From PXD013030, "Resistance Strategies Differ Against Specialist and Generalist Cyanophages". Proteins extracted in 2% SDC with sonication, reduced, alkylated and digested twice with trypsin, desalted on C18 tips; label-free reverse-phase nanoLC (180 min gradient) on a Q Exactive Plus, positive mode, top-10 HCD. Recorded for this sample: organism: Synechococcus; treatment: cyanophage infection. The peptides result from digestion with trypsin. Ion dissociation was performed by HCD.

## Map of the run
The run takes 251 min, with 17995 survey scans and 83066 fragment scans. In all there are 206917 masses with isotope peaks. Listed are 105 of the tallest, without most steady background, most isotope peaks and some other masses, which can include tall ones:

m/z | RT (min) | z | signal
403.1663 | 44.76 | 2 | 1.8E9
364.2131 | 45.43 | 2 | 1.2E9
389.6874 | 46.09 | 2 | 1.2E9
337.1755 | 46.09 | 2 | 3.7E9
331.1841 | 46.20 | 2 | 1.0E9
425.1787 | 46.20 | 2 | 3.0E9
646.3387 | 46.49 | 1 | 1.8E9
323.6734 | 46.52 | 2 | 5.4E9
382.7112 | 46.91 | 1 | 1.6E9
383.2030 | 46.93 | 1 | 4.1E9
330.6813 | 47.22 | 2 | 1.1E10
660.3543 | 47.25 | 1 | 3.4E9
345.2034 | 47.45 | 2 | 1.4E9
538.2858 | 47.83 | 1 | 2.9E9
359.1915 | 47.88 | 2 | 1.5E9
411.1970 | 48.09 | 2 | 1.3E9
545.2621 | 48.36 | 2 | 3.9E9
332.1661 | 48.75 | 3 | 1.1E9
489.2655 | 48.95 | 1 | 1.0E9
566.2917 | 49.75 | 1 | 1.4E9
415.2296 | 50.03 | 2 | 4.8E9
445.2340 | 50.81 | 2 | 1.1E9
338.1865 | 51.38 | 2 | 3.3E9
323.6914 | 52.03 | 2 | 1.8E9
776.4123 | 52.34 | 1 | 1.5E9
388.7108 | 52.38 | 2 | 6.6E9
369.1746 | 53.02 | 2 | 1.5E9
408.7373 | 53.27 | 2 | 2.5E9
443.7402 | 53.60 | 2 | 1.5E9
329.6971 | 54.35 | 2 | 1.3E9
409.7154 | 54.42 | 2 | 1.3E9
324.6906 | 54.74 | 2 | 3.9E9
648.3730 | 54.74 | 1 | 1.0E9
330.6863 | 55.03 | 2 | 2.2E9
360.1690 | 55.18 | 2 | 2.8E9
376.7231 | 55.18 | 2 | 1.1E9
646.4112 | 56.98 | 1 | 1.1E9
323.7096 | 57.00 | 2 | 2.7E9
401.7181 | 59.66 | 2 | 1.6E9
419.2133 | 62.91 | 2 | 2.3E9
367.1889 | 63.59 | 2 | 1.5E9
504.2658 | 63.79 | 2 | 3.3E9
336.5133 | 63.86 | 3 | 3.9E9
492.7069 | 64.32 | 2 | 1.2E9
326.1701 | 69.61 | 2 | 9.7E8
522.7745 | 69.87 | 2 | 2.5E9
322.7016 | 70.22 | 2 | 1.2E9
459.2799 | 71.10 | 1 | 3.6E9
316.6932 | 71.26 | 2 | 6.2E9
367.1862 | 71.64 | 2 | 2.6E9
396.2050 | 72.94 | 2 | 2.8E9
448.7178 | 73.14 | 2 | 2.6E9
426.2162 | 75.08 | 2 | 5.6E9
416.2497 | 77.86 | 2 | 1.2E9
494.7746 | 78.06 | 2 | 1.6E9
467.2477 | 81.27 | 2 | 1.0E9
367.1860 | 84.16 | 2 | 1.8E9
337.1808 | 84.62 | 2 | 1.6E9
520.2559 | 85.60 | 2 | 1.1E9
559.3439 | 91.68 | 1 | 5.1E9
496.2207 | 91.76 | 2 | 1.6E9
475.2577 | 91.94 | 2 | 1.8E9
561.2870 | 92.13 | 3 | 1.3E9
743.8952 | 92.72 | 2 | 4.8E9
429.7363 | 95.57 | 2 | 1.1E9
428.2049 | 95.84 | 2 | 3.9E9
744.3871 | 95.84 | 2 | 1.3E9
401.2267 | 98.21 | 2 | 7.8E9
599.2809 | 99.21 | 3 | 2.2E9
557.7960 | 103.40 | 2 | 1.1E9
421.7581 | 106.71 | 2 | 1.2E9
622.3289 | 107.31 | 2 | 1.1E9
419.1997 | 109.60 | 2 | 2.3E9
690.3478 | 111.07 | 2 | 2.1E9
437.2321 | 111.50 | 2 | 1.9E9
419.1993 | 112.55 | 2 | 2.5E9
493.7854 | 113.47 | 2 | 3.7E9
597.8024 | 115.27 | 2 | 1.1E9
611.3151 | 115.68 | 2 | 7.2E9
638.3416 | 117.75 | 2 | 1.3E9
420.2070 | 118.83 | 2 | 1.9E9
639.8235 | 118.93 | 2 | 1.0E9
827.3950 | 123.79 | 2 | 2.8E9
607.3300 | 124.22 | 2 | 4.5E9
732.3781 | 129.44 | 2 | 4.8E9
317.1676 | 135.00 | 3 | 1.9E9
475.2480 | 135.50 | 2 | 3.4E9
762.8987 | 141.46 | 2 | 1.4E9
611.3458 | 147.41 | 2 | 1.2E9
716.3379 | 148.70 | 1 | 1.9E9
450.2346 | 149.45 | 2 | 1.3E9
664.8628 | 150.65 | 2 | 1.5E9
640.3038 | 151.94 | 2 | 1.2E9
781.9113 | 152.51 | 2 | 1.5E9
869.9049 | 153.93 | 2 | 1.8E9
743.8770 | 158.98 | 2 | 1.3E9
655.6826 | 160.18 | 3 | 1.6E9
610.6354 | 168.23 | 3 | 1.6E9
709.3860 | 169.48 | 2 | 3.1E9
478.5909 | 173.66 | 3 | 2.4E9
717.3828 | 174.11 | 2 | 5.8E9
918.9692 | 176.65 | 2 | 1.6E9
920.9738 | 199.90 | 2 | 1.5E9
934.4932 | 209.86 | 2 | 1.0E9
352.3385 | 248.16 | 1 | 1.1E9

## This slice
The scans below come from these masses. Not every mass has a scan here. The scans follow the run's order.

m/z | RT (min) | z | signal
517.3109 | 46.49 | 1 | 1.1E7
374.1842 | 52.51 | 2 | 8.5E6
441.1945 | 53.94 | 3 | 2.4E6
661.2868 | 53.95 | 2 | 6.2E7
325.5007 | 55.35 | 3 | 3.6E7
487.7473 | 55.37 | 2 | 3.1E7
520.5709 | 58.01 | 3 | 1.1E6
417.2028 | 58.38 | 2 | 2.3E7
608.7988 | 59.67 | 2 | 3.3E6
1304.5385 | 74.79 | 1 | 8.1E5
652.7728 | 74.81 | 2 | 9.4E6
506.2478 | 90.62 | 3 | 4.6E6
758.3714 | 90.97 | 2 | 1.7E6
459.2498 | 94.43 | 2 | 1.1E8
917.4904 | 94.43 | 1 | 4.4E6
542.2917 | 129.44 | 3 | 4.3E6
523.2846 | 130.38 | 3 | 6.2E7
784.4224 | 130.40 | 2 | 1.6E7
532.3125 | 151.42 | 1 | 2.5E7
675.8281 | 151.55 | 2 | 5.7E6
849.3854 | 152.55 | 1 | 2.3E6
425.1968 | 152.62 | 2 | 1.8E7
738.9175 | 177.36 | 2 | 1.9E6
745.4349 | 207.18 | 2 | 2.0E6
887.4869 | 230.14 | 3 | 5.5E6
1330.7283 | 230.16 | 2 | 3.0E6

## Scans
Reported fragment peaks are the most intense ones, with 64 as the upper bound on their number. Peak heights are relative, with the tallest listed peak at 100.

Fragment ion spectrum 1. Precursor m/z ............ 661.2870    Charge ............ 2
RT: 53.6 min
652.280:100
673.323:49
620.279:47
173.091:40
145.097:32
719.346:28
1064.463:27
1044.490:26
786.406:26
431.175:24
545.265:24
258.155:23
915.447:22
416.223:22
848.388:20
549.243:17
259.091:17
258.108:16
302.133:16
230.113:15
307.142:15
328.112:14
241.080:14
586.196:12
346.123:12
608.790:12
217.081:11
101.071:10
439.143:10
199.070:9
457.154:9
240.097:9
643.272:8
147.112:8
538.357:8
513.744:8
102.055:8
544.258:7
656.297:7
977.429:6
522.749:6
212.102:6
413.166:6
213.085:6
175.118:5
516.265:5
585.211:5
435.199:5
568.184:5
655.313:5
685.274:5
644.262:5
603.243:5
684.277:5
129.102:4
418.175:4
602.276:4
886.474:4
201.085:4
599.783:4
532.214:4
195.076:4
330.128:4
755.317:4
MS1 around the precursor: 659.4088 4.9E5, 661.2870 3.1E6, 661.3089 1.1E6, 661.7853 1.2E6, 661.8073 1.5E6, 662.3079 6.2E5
Proposed sequence: QESEEVANQC[Carbamidomethyl]K, probability 0.99
Peak identities:
101.071	a1
102.055	immonium E
129.102	y1-H2O
147.112	y1
199.070	int(ES-H2O)
217.081	int(ES)
230.113	a2
240.097	b2-H2O
241.080	b2-NH3
258.108	b2
259.091	int(EE)
302.133	y5-NH3²⁺
307.142	y2
328.112	b3-NH3
346.123	int(ESE)
418.175	y3-NH3
435.199	y3
457.154	b4-NH3
532.214	y4-NH3
549.243	y4
585.211	b5-H2O
586.196	b5-NH3
620.279	y5
652.280	prec-H2O²⁺
684.277	b6-H2O
719.346	y6
755.317	b7-H2O
848.388	y7
977.429	y8
1064.463	y9

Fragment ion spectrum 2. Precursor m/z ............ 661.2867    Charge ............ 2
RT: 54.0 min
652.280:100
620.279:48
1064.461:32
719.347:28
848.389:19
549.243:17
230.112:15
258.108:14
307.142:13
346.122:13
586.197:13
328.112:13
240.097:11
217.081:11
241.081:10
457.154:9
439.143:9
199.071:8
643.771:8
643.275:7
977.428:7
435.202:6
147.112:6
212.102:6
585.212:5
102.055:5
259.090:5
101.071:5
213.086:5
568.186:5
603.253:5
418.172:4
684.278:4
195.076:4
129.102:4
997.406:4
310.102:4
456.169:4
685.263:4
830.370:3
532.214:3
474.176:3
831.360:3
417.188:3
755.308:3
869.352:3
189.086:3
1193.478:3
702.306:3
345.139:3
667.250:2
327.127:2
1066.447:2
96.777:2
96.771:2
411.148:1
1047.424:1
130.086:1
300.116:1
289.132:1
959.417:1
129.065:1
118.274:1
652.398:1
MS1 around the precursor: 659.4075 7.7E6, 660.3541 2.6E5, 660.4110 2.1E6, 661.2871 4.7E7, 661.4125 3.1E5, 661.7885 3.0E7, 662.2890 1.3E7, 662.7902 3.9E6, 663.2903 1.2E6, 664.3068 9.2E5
Same precursor as scan 1 and at about the same time. The peaks in common include scan 1's y2, y3, y4, y5, y6, y7, y8 and y9.
Proposed sequence: QESEEVANQC[Carbamidomethyl]K, probability 0.99
Peak identities:
101.071	a1
102.055	immonium E
129.102	y1-H2O
130.086	y1-NH3
147.112	y1
189.086	int(ES-CO)
199.071	int(ES-H2O)
217.081	int(ES)
230.112	a2
240.097	b2-H2O
241.081	b2-NH3
258.108	b2
259.090	int(EE)
289.132	y2-H2O
307.142	y2
327.127	b3-H2O
328.112	b3-NH3
345.139	b3
346.122	int(ESE)
417.188	y3-H2O
418.172	y3-NH3
435.202	y3
456.169	b4-H2O
457.154	b4-NH3
474.176	b4
532.214	y4-NH3
549.243	y4
585.212	b5-H2O
586.197	b5-NH3
603.253	y5-NH3
620.279	y5
652.280	prec-H2O²⁺
684.278	b6-H2O
685.263	b6-NH3
719.347	y6
831.360	y7-NH3
848.389	y7
869.352	b8-H2O
959.417	y8-H2O
977.428	y8
1064.461	y9

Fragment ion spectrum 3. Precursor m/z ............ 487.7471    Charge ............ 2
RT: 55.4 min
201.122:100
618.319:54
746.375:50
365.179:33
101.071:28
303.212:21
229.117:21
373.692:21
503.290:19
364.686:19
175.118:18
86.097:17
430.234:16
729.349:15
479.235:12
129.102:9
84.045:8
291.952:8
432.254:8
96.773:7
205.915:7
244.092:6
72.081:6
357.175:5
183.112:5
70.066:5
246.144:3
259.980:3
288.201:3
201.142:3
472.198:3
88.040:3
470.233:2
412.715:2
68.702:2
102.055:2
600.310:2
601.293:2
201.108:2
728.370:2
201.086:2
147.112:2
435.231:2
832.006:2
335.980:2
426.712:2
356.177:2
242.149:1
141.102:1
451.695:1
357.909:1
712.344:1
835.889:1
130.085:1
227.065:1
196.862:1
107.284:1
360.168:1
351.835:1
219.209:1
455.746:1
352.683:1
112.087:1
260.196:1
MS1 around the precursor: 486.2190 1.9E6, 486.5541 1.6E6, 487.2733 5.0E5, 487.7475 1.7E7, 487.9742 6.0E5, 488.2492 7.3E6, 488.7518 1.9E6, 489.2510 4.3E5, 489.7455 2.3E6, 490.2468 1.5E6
Proposed sequence: DLQDAEKR, probability 0.99
Peak identities:
84.045	immonium E-H2O
86.097	immonium L/I
88.040	a1
101.071	immonium Q
102.055	immonium E
112.087	immonium R-NH3
175.118	y1
201.086	int(AE)
201.122	a2
229.117	b2
242.149	int(LQ)
244.092	int(QD)
303.212	y2
357.175	b3
364.686	y6-H2O²⁺
365.179	y6-NH3²⁺
373.692	y6²⁺
430.234	y7²⁺
432.254	y3
472.198	b4
479.235	prec-NH3²⁺
503.290	y4
600.310	y5-H2O
601.293	y5-NH3
618.319	y5
728.370	y6-H2O
729.349	y6-NH3
746.375	y6

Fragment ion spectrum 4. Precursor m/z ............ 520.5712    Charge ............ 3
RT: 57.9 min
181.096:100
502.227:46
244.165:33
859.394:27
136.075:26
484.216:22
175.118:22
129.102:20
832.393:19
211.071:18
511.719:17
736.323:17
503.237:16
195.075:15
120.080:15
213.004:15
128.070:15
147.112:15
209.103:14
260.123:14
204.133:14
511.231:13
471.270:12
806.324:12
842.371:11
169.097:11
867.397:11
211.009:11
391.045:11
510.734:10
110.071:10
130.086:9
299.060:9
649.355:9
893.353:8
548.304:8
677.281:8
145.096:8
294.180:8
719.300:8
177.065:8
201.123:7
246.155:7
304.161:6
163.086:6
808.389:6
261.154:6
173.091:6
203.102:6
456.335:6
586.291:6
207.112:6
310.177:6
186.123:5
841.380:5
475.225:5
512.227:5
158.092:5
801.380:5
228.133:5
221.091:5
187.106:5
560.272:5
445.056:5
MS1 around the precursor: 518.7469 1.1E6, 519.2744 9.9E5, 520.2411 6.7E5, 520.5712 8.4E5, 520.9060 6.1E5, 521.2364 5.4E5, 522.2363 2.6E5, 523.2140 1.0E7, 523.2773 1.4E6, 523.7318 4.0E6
Proposed sequence: YGM[Oxidation]GSVDNATSEK[Carbamidomethyl]K, probability 0.30; or YGM[Oxidation]GSVDNATSE[Carbamidomethyl]KK, probability 0.10
Peak identities for the leading candidate:
129.102	y1-H2O
130.086	y1-NH3
136.075	immonium Y
147.112	y1
221.091	b2
475.225	y8²⁺
548.304	y4
649.355	y5
893.353	b9-H2O

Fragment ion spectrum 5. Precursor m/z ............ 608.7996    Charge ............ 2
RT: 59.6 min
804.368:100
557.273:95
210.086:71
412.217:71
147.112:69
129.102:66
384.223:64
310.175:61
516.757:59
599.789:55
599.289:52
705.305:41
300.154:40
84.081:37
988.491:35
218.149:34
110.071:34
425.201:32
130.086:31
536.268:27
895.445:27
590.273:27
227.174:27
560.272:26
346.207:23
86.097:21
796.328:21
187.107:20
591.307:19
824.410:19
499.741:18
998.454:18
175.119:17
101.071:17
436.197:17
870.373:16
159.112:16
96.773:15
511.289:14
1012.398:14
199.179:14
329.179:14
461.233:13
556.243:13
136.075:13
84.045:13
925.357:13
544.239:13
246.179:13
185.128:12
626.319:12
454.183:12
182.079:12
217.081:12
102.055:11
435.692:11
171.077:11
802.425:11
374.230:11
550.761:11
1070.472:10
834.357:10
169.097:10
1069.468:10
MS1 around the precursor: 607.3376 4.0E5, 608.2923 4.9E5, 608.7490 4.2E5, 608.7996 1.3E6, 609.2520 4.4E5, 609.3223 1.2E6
Proposed sequence: PSHADATYQVK, probability 0.99
Peak identities:
84.045	immonium Q-NH3
84.081	immonium K-NH3
101.071	immonium Q
110.071	immonium H
129.102	y1-H2O
130.086	y1-NH3
136.075	immonium Y
147.112	y1
246.179	y2
516.757	y9²⁺
560.272	y10²⁺
599.789	prec-H2O²⁺
824.410	y7
895.445	y8
1070.472	b10

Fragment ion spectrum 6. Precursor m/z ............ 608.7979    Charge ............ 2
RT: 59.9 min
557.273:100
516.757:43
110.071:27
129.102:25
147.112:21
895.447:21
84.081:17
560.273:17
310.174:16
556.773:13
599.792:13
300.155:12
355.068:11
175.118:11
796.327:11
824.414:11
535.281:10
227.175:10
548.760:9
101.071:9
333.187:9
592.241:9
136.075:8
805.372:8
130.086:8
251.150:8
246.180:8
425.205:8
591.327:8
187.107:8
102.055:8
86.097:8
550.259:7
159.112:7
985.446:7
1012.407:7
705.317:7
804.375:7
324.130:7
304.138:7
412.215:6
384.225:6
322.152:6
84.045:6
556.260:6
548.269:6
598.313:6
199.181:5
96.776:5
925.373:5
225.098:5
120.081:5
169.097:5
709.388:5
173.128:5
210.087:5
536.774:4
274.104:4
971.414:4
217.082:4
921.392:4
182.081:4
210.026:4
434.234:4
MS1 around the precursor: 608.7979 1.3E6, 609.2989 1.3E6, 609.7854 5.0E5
Same precursor as scan 5 and at about the same time. Recurring here: that scan's y1, y2, y7, y8, y9²⁺ and y10²⁺.
Proposed sequence: PSHADATYQVK, probability 0.99
Peak identities:
84.045	immonium Q-NH3
84.081	immonium K-NH3
101.071	immonium Q
110.071	immonium H
129.102	y1-H2O
130.086	y1-NH3
136.075	immonium Y
147.112	y1
246.180	y2
304.138	b3-H2O
322.152	b3
324.130	int(HAD)
516.757	y9²⁺
560.273	y10²⁺
599.792	prec-H2O²⁺
709.388	y6
824.414	y7
895.447	y8
971.414	b9

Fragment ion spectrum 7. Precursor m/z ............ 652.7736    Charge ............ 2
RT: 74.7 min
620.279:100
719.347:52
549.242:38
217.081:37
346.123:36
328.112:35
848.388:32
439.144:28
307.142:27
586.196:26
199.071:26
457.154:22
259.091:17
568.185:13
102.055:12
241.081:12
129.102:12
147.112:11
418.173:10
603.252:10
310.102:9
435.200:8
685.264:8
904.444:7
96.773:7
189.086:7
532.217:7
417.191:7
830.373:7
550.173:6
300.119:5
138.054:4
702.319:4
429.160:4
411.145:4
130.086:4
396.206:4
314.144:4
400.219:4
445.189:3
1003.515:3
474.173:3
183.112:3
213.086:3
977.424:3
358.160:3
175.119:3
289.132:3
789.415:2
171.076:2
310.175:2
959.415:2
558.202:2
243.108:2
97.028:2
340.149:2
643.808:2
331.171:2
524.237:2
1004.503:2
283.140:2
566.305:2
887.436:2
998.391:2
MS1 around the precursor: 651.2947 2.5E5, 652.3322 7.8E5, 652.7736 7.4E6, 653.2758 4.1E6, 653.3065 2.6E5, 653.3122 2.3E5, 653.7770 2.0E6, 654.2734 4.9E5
Against scan 2, this peptide measures about 17.03 Da lighter. Shared peaks include that scan's y1, y2, y3, y4, y5, y6, y7 and y8. Moved by the same mass: scan 2's b2 to 241.081, b3 to 328.112, b4 to 457.154.
Proposed sequence: [Gln->pyro-Glu]-QESEEVANQC[Carbamidomethyl]K, probability 0.99
Peak identities:
102.055	immonium E
129.102	y1-H2O
130.086	y1-NH3
147.112	y1
189.086	int(ES-CO)
199.071	int(ES-H2O)
213.086	a2
217.081	int(ES)
241.081	b2
243.108	int(NQ)
259.091	int(EE)
289.132	y2-H2O
300.119	a3
307.142	y2
310.102	b3-H2O
314.144	int(ANQ)
328.112	b3
340.149	int(EEV-H2O)
346.123	int(ESE)
358.160	int(EEV)
417.191	y3-H2O
418.173	y3-NH3
429.160	a4
435.200	y3
439.144	b4-H2O
445.189	int(SEEV)
457.154	b4
474.173	int(ANQC[Carbamidomethyl])
532.217	y4-NH3
549.242	y4
558.202	a5
568.185	b5-H2O
586.196	b5
603.252	y5-NH3
620.279	y5
685.264	b6
702.319	y6-NH3
719.347	y6
830.373	y7-H2O
848.388	y7
959.415	y8-H2O
977.424	y8
Likely also present: GDKVDLNNSSVR/2 at m/z 652.33, with y1 175.119, b4 400.219, y7 789.415, y8 904.444, y9 1003.515

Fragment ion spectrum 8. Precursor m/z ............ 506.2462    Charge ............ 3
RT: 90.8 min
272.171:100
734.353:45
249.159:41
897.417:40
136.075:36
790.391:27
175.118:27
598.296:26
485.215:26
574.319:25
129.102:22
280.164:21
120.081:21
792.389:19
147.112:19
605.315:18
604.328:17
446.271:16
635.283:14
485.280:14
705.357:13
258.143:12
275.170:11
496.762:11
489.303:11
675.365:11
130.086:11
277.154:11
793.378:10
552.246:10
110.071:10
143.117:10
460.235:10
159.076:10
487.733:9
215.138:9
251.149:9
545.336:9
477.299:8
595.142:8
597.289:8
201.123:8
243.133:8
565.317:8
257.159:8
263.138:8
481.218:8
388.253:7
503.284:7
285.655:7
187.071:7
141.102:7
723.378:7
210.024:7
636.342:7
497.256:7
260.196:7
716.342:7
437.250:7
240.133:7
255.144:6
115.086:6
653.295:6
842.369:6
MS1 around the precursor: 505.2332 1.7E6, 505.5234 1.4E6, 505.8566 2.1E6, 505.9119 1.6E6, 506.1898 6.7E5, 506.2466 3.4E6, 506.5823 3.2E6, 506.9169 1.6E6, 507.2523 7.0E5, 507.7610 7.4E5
Proposed sequence: NHGTAATASMADQLK selected as M+1, probability 0.99
Peak identities:
110.071	immonium H
129.102	y1-H2O
130.086	y1-NH3
147.112	y1
260.196	y2
388.253	y3
481.218	b5
503.284	y4
552.246	b6
574.319	y5
635.283	b7-H2O
653.295	b7
705.357	y6
792.389	y7

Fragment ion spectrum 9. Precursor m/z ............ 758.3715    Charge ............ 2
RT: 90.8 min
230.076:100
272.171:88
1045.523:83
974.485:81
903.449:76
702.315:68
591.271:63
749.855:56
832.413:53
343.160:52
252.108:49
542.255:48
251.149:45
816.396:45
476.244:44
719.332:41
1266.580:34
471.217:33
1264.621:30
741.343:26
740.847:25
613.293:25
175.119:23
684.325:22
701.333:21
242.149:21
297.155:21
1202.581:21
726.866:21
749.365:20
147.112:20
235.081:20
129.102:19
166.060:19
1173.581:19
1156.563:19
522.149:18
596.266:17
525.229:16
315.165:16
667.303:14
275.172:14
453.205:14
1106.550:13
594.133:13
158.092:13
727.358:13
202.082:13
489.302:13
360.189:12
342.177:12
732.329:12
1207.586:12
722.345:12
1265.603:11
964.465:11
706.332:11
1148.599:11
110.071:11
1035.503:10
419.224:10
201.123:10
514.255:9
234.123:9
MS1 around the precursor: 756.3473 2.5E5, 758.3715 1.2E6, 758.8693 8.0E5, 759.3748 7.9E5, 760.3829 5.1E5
Proposed sequence: NHGTAATASMADQLK, probability 0.80
Peak identities:
110.071	immonium H
129.102	y1-H2O
147.112	y1
235.081	b2-NH3
252.108	b2
701.333	y14²⁺
706.332	b8-H2O
749.365	prec-H2O²⁺
749.855	prec-NH3²⁺
964.465	y9
1035.503	y10
1106.550	y11
1207.586	y12
1264.621	y13

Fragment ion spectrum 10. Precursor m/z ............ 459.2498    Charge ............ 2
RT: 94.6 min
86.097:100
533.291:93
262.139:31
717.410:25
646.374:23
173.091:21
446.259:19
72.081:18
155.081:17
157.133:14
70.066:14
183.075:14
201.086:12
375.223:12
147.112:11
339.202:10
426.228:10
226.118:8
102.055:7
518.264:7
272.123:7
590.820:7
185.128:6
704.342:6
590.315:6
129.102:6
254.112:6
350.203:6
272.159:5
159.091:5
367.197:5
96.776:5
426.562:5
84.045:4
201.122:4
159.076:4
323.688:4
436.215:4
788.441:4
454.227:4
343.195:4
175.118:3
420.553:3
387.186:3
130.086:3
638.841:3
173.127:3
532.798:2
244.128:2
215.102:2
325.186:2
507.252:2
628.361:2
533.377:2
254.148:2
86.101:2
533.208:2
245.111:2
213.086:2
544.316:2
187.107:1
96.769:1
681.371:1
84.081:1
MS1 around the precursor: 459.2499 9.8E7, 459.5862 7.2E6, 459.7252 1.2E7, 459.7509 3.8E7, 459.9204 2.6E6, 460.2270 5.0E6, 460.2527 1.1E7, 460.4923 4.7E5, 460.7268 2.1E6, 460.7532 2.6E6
Proposed sequence: EAALSAIDK, probability 0.99
Peak identities:
84.045	immonium E-H2O
84.081	immonium K-NH3
86.097	immonium L/I
102.055	a1
129.102	y1-H2O
130.086	y1-NH3
147.112	y1
157.133	int(AL-CO)
159.076	int(SA)
173.091	a2
173.127	int(LS-CO)
183.075	b2-H2O
185.128	int(AL)
201.086	b2
201.122	int(LS)
244.128	a3
245.111	y2-NH3
254.112	b3-H2O
254.148	int(ALS-H2O)
262.139	y2
272.123	b3
272.159	int(ALS)
323.688	y6²⁺
343.195	int(AALS)
350.203	y7-H2O²⁺
367.197	b4-H2O
375.223	y3
387.186	int(SAID)
446.259	y4
454.227	b5-H2O
533.291	y5
628.361	y6-H2O
646.374	y6
717.410	y7
788.441	y8

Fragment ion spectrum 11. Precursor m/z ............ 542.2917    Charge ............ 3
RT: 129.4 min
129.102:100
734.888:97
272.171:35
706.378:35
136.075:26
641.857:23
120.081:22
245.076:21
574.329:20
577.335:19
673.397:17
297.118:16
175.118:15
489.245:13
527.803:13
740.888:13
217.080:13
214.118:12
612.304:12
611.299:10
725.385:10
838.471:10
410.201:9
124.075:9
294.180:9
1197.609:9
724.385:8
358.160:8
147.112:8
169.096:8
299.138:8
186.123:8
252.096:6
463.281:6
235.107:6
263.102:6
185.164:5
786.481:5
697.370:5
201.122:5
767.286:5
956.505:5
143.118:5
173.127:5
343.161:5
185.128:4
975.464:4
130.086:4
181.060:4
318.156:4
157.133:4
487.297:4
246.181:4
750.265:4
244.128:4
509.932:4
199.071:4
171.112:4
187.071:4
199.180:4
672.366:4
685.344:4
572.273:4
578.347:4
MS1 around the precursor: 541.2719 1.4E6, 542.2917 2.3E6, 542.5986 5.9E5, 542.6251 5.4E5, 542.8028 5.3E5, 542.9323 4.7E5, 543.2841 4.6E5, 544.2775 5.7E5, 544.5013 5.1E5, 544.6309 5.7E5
Proposed sequence: [Carbamidomethyl]-VGEEVEVVGIREPR, probability 0.85
Peak identities:
129.102	a1
143.118	int(GI-CO)
171.112	int(GI)
175.118	y1
186.123	a2
187.071	int(GE)
214.118	b2
272.171	y2
343.161	b3
358.160	int(EEV)
463.281	y8²⁺
527.803	y9²⁺
577.335	y10²⁺
641.857	y11²⁺
697.370	y12-H2O²⁺
706.378	y12²⁺
734.888	y13²⁺

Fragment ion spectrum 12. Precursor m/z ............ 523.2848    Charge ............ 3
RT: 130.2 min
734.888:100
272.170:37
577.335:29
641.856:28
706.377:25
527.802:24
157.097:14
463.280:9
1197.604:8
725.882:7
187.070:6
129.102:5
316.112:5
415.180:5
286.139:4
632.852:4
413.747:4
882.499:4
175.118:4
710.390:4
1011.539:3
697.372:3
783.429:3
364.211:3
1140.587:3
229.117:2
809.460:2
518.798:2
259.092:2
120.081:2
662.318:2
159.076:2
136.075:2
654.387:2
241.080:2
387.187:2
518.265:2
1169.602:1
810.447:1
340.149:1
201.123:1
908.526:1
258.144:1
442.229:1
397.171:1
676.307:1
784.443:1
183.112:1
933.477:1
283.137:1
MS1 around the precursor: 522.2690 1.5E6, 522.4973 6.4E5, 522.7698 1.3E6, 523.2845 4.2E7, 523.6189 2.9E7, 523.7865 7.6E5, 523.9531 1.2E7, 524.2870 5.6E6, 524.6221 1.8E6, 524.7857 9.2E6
Relative to scan 11, this peptide measures about 57.02 Da lighter. Shared peaks include scan 11's y1, y2, y8²⁺, y9²⁺, y10²⁺, y11²⁺, y12²⁺ and y13²⁺. Moved by the same mass: scan 11's b2 to 157.097, b3 to 286.139.
Proposed sequence: VGEEVEVVGIREPR, probability 0.99
Peak identities:
129.102	a2
157.097	b2
159.076	int(GE-CO)
175.118	y1
187.070	int(GE)
201.123	int(EV-CO)
229.117	int(EV)
241.080	int(EE-H2O)
258.144	a3
259.092	int(EE)
272.170	y2
286.139	b3
316.112	int(GEE)
364.211	y6²⁺
387.187	a4
397.171	b4-H2O
413.747	y7²⁺
415.180	b4
463.280	y8²⁺
518.798	y9-H2O²⁺
527.802	y9²⁺
577.335	y10²⁺
632.852	y11-H2O²⁺
641.856	y11²⁺
697.372	b13²⁺
706.377	y12²⁺
710.390	y6-NH3
725.882	y13-H2O²⁺
734.888	y13²⁺
809.460	y7-NH3
908.526	y8-NH3
1011.539	b10

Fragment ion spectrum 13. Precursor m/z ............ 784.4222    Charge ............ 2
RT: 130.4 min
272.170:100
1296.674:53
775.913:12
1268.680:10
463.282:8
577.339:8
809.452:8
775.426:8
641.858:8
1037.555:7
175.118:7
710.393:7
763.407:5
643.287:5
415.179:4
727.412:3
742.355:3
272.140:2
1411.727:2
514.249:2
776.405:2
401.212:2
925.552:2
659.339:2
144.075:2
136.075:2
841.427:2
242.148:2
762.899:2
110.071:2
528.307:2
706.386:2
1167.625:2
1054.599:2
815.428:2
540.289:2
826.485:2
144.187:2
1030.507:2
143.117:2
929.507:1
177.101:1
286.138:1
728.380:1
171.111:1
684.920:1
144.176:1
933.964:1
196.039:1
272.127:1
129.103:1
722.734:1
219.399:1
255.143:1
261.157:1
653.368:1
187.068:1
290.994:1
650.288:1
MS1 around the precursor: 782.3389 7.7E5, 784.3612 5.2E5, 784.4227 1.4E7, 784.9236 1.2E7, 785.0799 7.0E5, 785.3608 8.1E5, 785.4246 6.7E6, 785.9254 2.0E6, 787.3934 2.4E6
The same neutral mass as scan 12, at another charge and at about the same time. Shared peaks include scan 12's b3, b4, y1, y2, y8²⁺, y10²⁺, y11²⁺ and y12²⁺.
Proposed sequence: VGEEVEVVGIREPR, probability 0.99
Peak identities:
129.103	a2
143.117	int(GI-CO)
171.111	int(GI)
175.118	y1
187.068	int(GE)
255.143	y2-NH3
272.170	y2
286.138	b3
401.212	y3
415.179	b4
463.282	y8²⁺
514.249	b5
540.289	y4-NH3
577.339	y10²⁺
641.858	y11²⁺
643.287	b6
653.368	y5-NH3
706.386	y12²⁺
710.393	y6-NH3
727.412	y6
742.355	b7
775.426	prec-H2O²⁺
775.913	prec-NH3²⁺
809.452	y7-NH3
826.485	y7
841.427	b8
925.552	y8
1037.555	y9-NH3
1054.599	y9
1167.625	b11
1268.680	a12
1296.674	b12
1411.727	y12

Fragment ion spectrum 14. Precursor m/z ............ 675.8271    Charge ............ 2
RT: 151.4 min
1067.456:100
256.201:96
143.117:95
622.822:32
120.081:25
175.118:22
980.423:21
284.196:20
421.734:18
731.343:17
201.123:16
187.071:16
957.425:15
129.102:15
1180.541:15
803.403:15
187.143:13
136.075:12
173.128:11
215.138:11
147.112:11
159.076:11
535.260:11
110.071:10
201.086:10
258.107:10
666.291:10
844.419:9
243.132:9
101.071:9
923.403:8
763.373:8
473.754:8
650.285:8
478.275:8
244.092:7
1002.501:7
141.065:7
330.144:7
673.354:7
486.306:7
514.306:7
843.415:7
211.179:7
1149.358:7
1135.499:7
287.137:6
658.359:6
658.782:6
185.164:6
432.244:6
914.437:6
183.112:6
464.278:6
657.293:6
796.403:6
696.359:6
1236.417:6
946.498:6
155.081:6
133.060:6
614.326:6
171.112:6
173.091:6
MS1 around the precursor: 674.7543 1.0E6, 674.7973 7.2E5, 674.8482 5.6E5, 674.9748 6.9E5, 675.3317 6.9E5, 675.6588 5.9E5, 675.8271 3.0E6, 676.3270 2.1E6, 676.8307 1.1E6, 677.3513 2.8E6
Proposed sequence: [Carbamidomethyl]-LLSGC[Carbamidomethyl]LDC[Carbamidomethyl]LSR, probability 0.80
Peak identities:
143.117	a1
171.112	b1
173.128	int(LS-CO)
175.118	y1
183.112	int(LS-H2O)
201.123	int(LS)
256.201	a2
284.196	b2
535.260	y4
650.285	y5
763.373	y6
923.403	y7
980.423	y8
1067.456	y9
1180.541	y10

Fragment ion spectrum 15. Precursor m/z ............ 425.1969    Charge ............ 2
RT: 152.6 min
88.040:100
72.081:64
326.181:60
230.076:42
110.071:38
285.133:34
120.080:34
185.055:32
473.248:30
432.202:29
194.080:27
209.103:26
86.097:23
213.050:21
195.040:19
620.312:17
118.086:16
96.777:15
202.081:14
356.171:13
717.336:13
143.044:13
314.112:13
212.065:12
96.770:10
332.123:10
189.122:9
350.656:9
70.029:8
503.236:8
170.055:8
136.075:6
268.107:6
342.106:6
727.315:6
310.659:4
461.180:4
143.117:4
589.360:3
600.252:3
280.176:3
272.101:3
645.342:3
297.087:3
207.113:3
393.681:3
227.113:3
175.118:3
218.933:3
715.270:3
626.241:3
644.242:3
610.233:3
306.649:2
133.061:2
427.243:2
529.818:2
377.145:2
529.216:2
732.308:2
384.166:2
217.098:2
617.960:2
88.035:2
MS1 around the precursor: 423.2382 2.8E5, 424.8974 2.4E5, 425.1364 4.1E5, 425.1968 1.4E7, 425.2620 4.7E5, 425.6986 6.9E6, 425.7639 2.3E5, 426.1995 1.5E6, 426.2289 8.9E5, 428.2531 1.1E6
Proposed sequence: DNFFHAV, probability 0.95
Peak identities:
72.081	immonium V
88.040	a1
110.071	immonium H
118.086	y1
120.080	immonium F
189.122	y2
202.081	a2
209.103	int(HA)
212.065	b2-H2O
213.050	b2-NH3
230.076	b2
285.133	int(FH)
310.659	y5²⁺
326.181	y3
356.171	int(FHA)
377.145	b3
432.202	int(FFH)
473.248	y4
503.236	int(FFHA)
620.312	y5
644.242	b5-NH3
717.336	y6-NH3
732.308	b6

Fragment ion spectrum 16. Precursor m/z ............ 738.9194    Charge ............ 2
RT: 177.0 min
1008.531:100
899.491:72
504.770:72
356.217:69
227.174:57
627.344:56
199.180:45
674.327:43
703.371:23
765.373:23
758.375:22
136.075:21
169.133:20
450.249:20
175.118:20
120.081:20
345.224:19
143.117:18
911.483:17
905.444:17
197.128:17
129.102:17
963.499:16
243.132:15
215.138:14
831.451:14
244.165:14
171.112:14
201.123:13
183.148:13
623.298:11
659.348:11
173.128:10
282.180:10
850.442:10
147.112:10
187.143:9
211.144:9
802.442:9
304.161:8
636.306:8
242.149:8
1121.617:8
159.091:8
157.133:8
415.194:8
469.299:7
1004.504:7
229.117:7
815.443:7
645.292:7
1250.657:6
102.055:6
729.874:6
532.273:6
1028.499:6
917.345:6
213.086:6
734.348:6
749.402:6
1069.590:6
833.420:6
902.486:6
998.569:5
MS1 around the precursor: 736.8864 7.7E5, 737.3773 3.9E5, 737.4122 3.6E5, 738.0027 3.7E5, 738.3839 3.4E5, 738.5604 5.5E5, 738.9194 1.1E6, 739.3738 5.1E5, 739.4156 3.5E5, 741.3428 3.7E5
Proposed sequence: LLELPPEAIDAAPK, probability 0.90
Peak identities:
102.055	immonium E
129.102	y1-H2O
147.112	y1
199.180	a2
227.174	b2
244.165	y2
356.217	b3
469.299	b4
504.770	y10²⁺
623.298	int(PPEAID)
911.483	y9
1008.531	y10
1121.617	y11
1250.657	y12

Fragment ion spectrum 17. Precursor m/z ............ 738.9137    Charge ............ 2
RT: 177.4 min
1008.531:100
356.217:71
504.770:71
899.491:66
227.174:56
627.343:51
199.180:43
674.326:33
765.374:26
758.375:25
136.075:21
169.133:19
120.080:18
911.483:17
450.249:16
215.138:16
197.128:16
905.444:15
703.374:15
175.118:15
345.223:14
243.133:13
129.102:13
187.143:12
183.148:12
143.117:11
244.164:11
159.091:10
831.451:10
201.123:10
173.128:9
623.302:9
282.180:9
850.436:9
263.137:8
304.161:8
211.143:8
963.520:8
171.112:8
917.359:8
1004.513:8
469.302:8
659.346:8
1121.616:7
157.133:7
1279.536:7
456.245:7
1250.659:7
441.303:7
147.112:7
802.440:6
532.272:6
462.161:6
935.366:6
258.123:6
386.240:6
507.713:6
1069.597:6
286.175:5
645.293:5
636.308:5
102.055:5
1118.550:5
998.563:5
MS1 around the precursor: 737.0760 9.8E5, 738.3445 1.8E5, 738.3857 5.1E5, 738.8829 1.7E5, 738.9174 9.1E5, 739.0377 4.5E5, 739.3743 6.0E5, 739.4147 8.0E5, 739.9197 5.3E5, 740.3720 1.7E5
Same precursor as scan 16 and at about the same time. Recurring here: scan 16's b4, y1, y2, y9, y10, y10²⁺, y11 and y12.
Proposed sequence: LLELPPEAIDAAPK, probability 0.90
Peak identities:
102.055	immonium E
129.102	y1-H2O
147.112	y1
199.180	a2
227.174	b2
244.164	y2
356.217	b3
386.240	y4
441.303	a4
456.245	y9²⁺
469.302	b4
504.770	y10²⁺
623.302	int(PPEAID)
911.483	y9
1008.531	y10
1121.616	y11
1250.659	y12

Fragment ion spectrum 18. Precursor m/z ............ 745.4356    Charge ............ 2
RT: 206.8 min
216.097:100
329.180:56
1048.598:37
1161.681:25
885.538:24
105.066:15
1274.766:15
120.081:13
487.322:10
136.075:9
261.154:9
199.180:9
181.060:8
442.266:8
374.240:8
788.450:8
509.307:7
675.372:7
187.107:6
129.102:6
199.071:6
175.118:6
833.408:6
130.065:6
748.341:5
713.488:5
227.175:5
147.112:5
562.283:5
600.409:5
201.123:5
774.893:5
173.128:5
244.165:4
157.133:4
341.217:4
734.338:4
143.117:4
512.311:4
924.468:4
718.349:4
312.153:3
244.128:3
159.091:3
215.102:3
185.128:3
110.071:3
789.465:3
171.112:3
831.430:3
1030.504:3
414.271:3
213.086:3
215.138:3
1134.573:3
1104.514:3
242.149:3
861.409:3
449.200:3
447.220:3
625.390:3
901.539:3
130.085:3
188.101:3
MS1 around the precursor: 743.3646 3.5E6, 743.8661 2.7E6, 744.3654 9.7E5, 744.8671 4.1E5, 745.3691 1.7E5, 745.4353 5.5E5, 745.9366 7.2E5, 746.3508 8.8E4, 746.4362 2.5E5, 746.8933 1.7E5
Proposed sequence: SQIIYGDILIINK, probability 0.99
Peak identities:
129.102	y1-H2O
130.085	y1-NH3
136.075	immonium Y
147.112	y1
188.101	a2
199.071	b2-NH3
199.180	int(II-CO)
216.097	b2
227.175	int(II)
242.149	int(QI)
244.128	y2-NH3
261.154	y2
312.153	b3-NH3
329.180	b3
341.217	int(IIN)
374.240	y3
414.271	a4
442.266	b4
449.200	int(IYGD)
487.322	y4
600.409	y5
713.488	y6
885.538	y8
1048.598	y9
1161.681	y10
1274.766	y11

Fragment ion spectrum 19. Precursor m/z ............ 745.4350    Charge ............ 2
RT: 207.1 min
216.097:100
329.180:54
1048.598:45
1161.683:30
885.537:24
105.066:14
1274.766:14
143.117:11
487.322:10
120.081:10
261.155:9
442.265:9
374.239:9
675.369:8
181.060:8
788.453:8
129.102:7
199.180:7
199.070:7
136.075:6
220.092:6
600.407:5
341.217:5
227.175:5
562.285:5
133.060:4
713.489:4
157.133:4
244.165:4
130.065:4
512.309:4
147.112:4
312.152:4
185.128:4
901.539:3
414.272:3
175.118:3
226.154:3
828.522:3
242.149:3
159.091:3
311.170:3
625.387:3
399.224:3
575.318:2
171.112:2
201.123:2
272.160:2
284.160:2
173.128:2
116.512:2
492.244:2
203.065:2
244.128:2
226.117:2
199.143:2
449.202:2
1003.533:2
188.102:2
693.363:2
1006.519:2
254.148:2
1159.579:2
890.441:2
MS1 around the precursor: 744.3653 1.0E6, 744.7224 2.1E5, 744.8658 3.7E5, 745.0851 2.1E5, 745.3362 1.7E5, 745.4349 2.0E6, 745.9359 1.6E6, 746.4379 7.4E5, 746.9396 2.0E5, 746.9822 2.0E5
The same precursor as scan 18 and at about the same time. Recurring here: that scan's y3, y4, y5, y6, y8, y9, y10 and y11.
Proposed sequence: SQIIYGDILIINK, probability 0.99
Peak identities:
129.102	y1-H2O
136.075	immonium Y
147.112	y1
188.102	a2
199.070	b2-NH3
199.180	int(II-CO)
216.097	b2
227.175	int(II)
242.149	int(QI)
244.128	y2-NH3
261.155	y2
311.170	b3-H2O
312.152	b3-NH3
329.180	b3
341.217	int(IIN)
374.239	y3
399.224	int(GDIL)
414.272	a4
442.265	b4
449.202	int(IYGD)
487.322	y4
600.407	y5
713.489	y6
828.522	y7
885.537	y8
1003.533	b9
1048.598	y9
1161.683	y10
1274.766	y11

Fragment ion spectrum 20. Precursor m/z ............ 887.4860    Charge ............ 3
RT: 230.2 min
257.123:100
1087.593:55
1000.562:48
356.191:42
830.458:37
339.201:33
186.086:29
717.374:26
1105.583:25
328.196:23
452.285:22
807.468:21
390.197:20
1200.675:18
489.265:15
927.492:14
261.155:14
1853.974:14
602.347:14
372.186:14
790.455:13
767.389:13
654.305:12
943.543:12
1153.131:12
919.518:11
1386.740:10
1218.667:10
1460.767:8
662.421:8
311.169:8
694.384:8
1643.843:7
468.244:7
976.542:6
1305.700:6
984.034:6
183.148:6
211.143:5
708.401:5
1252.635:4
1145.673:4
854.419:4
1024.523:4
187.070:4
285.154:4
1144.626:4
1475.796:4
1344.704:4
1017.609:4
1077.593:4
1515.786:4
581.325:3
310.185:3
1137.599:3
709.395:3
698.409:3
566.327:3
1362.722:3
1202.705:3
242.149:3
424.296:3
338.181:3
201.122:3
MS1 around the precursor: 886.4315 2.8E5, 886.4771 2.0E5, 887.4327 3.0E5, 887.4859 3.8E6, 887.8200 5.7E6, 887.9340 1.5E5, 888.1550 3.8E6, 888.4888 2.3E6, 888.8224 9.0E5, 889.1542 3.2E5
Proposed sequence: ANAVPIQLPIGAEGELSGIIDLVENK, probability 0.99
Peak identities:
183.148	int(PI-CO)
186.086	b2
187.070	int(EG)
201.122	int(LS)
211.143	int(PI)
242.149	int(IQ)
257.123	b3
261.155	y2
285.154	int(NAV)
328.196	a4
338.181	b4-H2O
339.201	int(PIQ)
356.191	b4
372.186	y3-H2O
390.197	y3
452.285	int(PIQL)
468.244	int(PIGAE)
489.265	y4
566.327	b6
602.347	y5
662.421	int(PIQLPI)
694.384	b7
717.374	y6
807.468	b8
830.458	y7
927.492	y18²⁺
943.543	y8
984.034	y19²⁺
1000.562	y9
1017.609	b10
1087.593	y10
1144.626	y22-NH3²⁺
1145.673	b12
1153.131	y22²⁺
1200.675	y11
1386.740	y13
1460.767	b15
1515.786	y14
1643.843	y16
1853.974	y18

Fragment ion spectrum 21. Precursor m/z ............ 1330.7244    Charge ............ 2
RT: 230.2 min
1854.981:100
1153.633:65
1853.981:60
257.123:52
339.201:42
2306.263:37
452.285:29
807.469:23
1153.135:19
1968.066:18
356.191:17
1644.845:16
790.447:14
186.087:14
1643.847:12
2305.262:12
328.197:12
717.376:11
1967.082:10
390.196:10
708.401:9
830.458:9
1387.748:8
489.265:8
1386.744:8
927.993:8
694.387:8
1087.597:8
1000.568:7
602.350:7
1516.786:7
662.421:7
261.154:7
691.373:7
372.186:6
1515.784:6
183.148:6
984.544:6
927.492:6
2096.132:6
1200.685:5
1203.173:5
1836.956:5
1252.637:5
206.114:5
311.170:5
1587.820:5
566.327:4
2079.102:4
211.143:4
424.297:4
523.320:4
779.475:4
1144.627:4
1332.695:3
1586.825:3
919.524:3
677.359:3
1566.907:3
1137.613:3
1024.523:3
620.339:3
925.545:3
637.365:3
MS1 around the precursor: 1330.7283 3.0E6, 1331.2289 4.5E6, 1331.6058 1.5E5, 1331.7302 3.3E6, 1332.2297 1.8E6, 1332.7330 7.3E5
The same neutral mass as scan 20, in a different charge state and at about the same time. The peaks in common include scan 20's y10, y11, y13, y14, y16, y18, y18²⁺ and y22²⁺.
Proposed sequence: ANAVPIQLPIGAEGELSGIIDLVENK, probability 0.99
Peak identities:
183.148	int(PI-CO)
186.087	b2
211.143	int(PI)
257.123	b3
261.154	y2
328.197	a4
339.201	int(PIQ)
356.191	b4
372.186	y3-H2O
390.196	y3
452.285	int(PIQL)
489.265	y4
566.327	b6
602.350	y5
662.421	int(PIQLPI)
677.359	b7-NH3
694.387	b7
717.376	y6
779.475	a8
790.447	b8-NH3
807.469	b8
830.458	y7
927.492	y18²⁺
927.993	y18²⁺ isotope
1000.568	y9
1087.597	y10
1144.627	y22-NH3²⁺
1153.135	y22²⁺
1200.685	y11
1386.744	y13
1387.748	y13 isotope
1515.784	y14
1516.786	y14 isotope
1586.825	y15
1587.820	y15 isotope
1643.847	y16
1644.845	y16 isotope
1836.956	y18-NH3
1853.981	y18
1854.981	y18 isotope
1967.082	y19
2305.262	y22

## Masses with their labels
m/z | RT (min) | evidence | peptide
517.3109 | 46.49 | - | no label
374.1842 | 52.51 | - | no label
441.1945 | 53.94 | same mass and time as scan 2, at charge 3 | QESEEVANQC[Carbamidomethyl]K
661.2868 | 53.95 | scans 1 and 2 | QESEEVANQC[Carbamidomethyl]K
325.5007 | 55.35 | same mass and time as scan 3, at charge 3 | DLQDAEKR
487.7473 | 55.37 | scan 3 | DLQDAEKR
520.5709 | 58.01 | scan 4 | YGM[Oxidation]GSVDNATSEK[Carbamidomethyl]K (only a guess)
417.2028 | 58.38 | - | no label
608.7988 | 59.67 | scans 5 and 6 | PSHADATYQVK
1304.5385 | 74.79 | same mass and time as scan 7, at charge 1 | [Gln->pyro-Glu]-QESEEVANQC[Carbamidomethyl]K
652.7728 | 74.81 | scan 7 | [Gln->pyro-Glu]-QESEEVANQC[Carbamidomethyl]K
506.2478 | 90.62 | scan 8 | NHGTAATASMADQLK selected as M+1
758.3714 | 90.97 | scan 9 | NHGTAATASMADQLK (uncertain)
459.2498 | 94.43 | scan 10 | EAALSAIDK
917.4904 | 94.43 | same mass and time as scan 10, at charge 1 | EAALSAIDK
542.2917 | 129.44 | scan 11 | [Carbamidomethyl]-VGEEVEVVGIREPR
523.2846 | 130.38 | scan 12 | VGEEVEVVGIREPR
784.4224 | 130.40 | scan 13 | VGEEVEVVGIREPR
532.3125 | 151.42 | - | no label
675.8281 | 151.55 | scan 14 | [Carbamidomethyl]-LLSGC[Carbamidomethyl]LDC[Carbamidomethyl]LSR (uncertain)
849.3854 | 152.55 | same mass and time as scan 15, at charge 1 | DNFFHAV
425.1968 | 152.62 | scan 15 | DNFFHAV
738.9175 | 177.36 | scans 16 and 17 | LLELPPEAIDAAPK
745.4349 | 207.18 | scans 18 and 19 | SQIIYGDILIINK
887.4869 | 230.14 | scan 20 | ANAVPIQLPIGAEGELSGIIDLVENK
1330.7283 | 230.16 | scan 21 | ANAVPIQLPIGAEGELSGIIDLVENK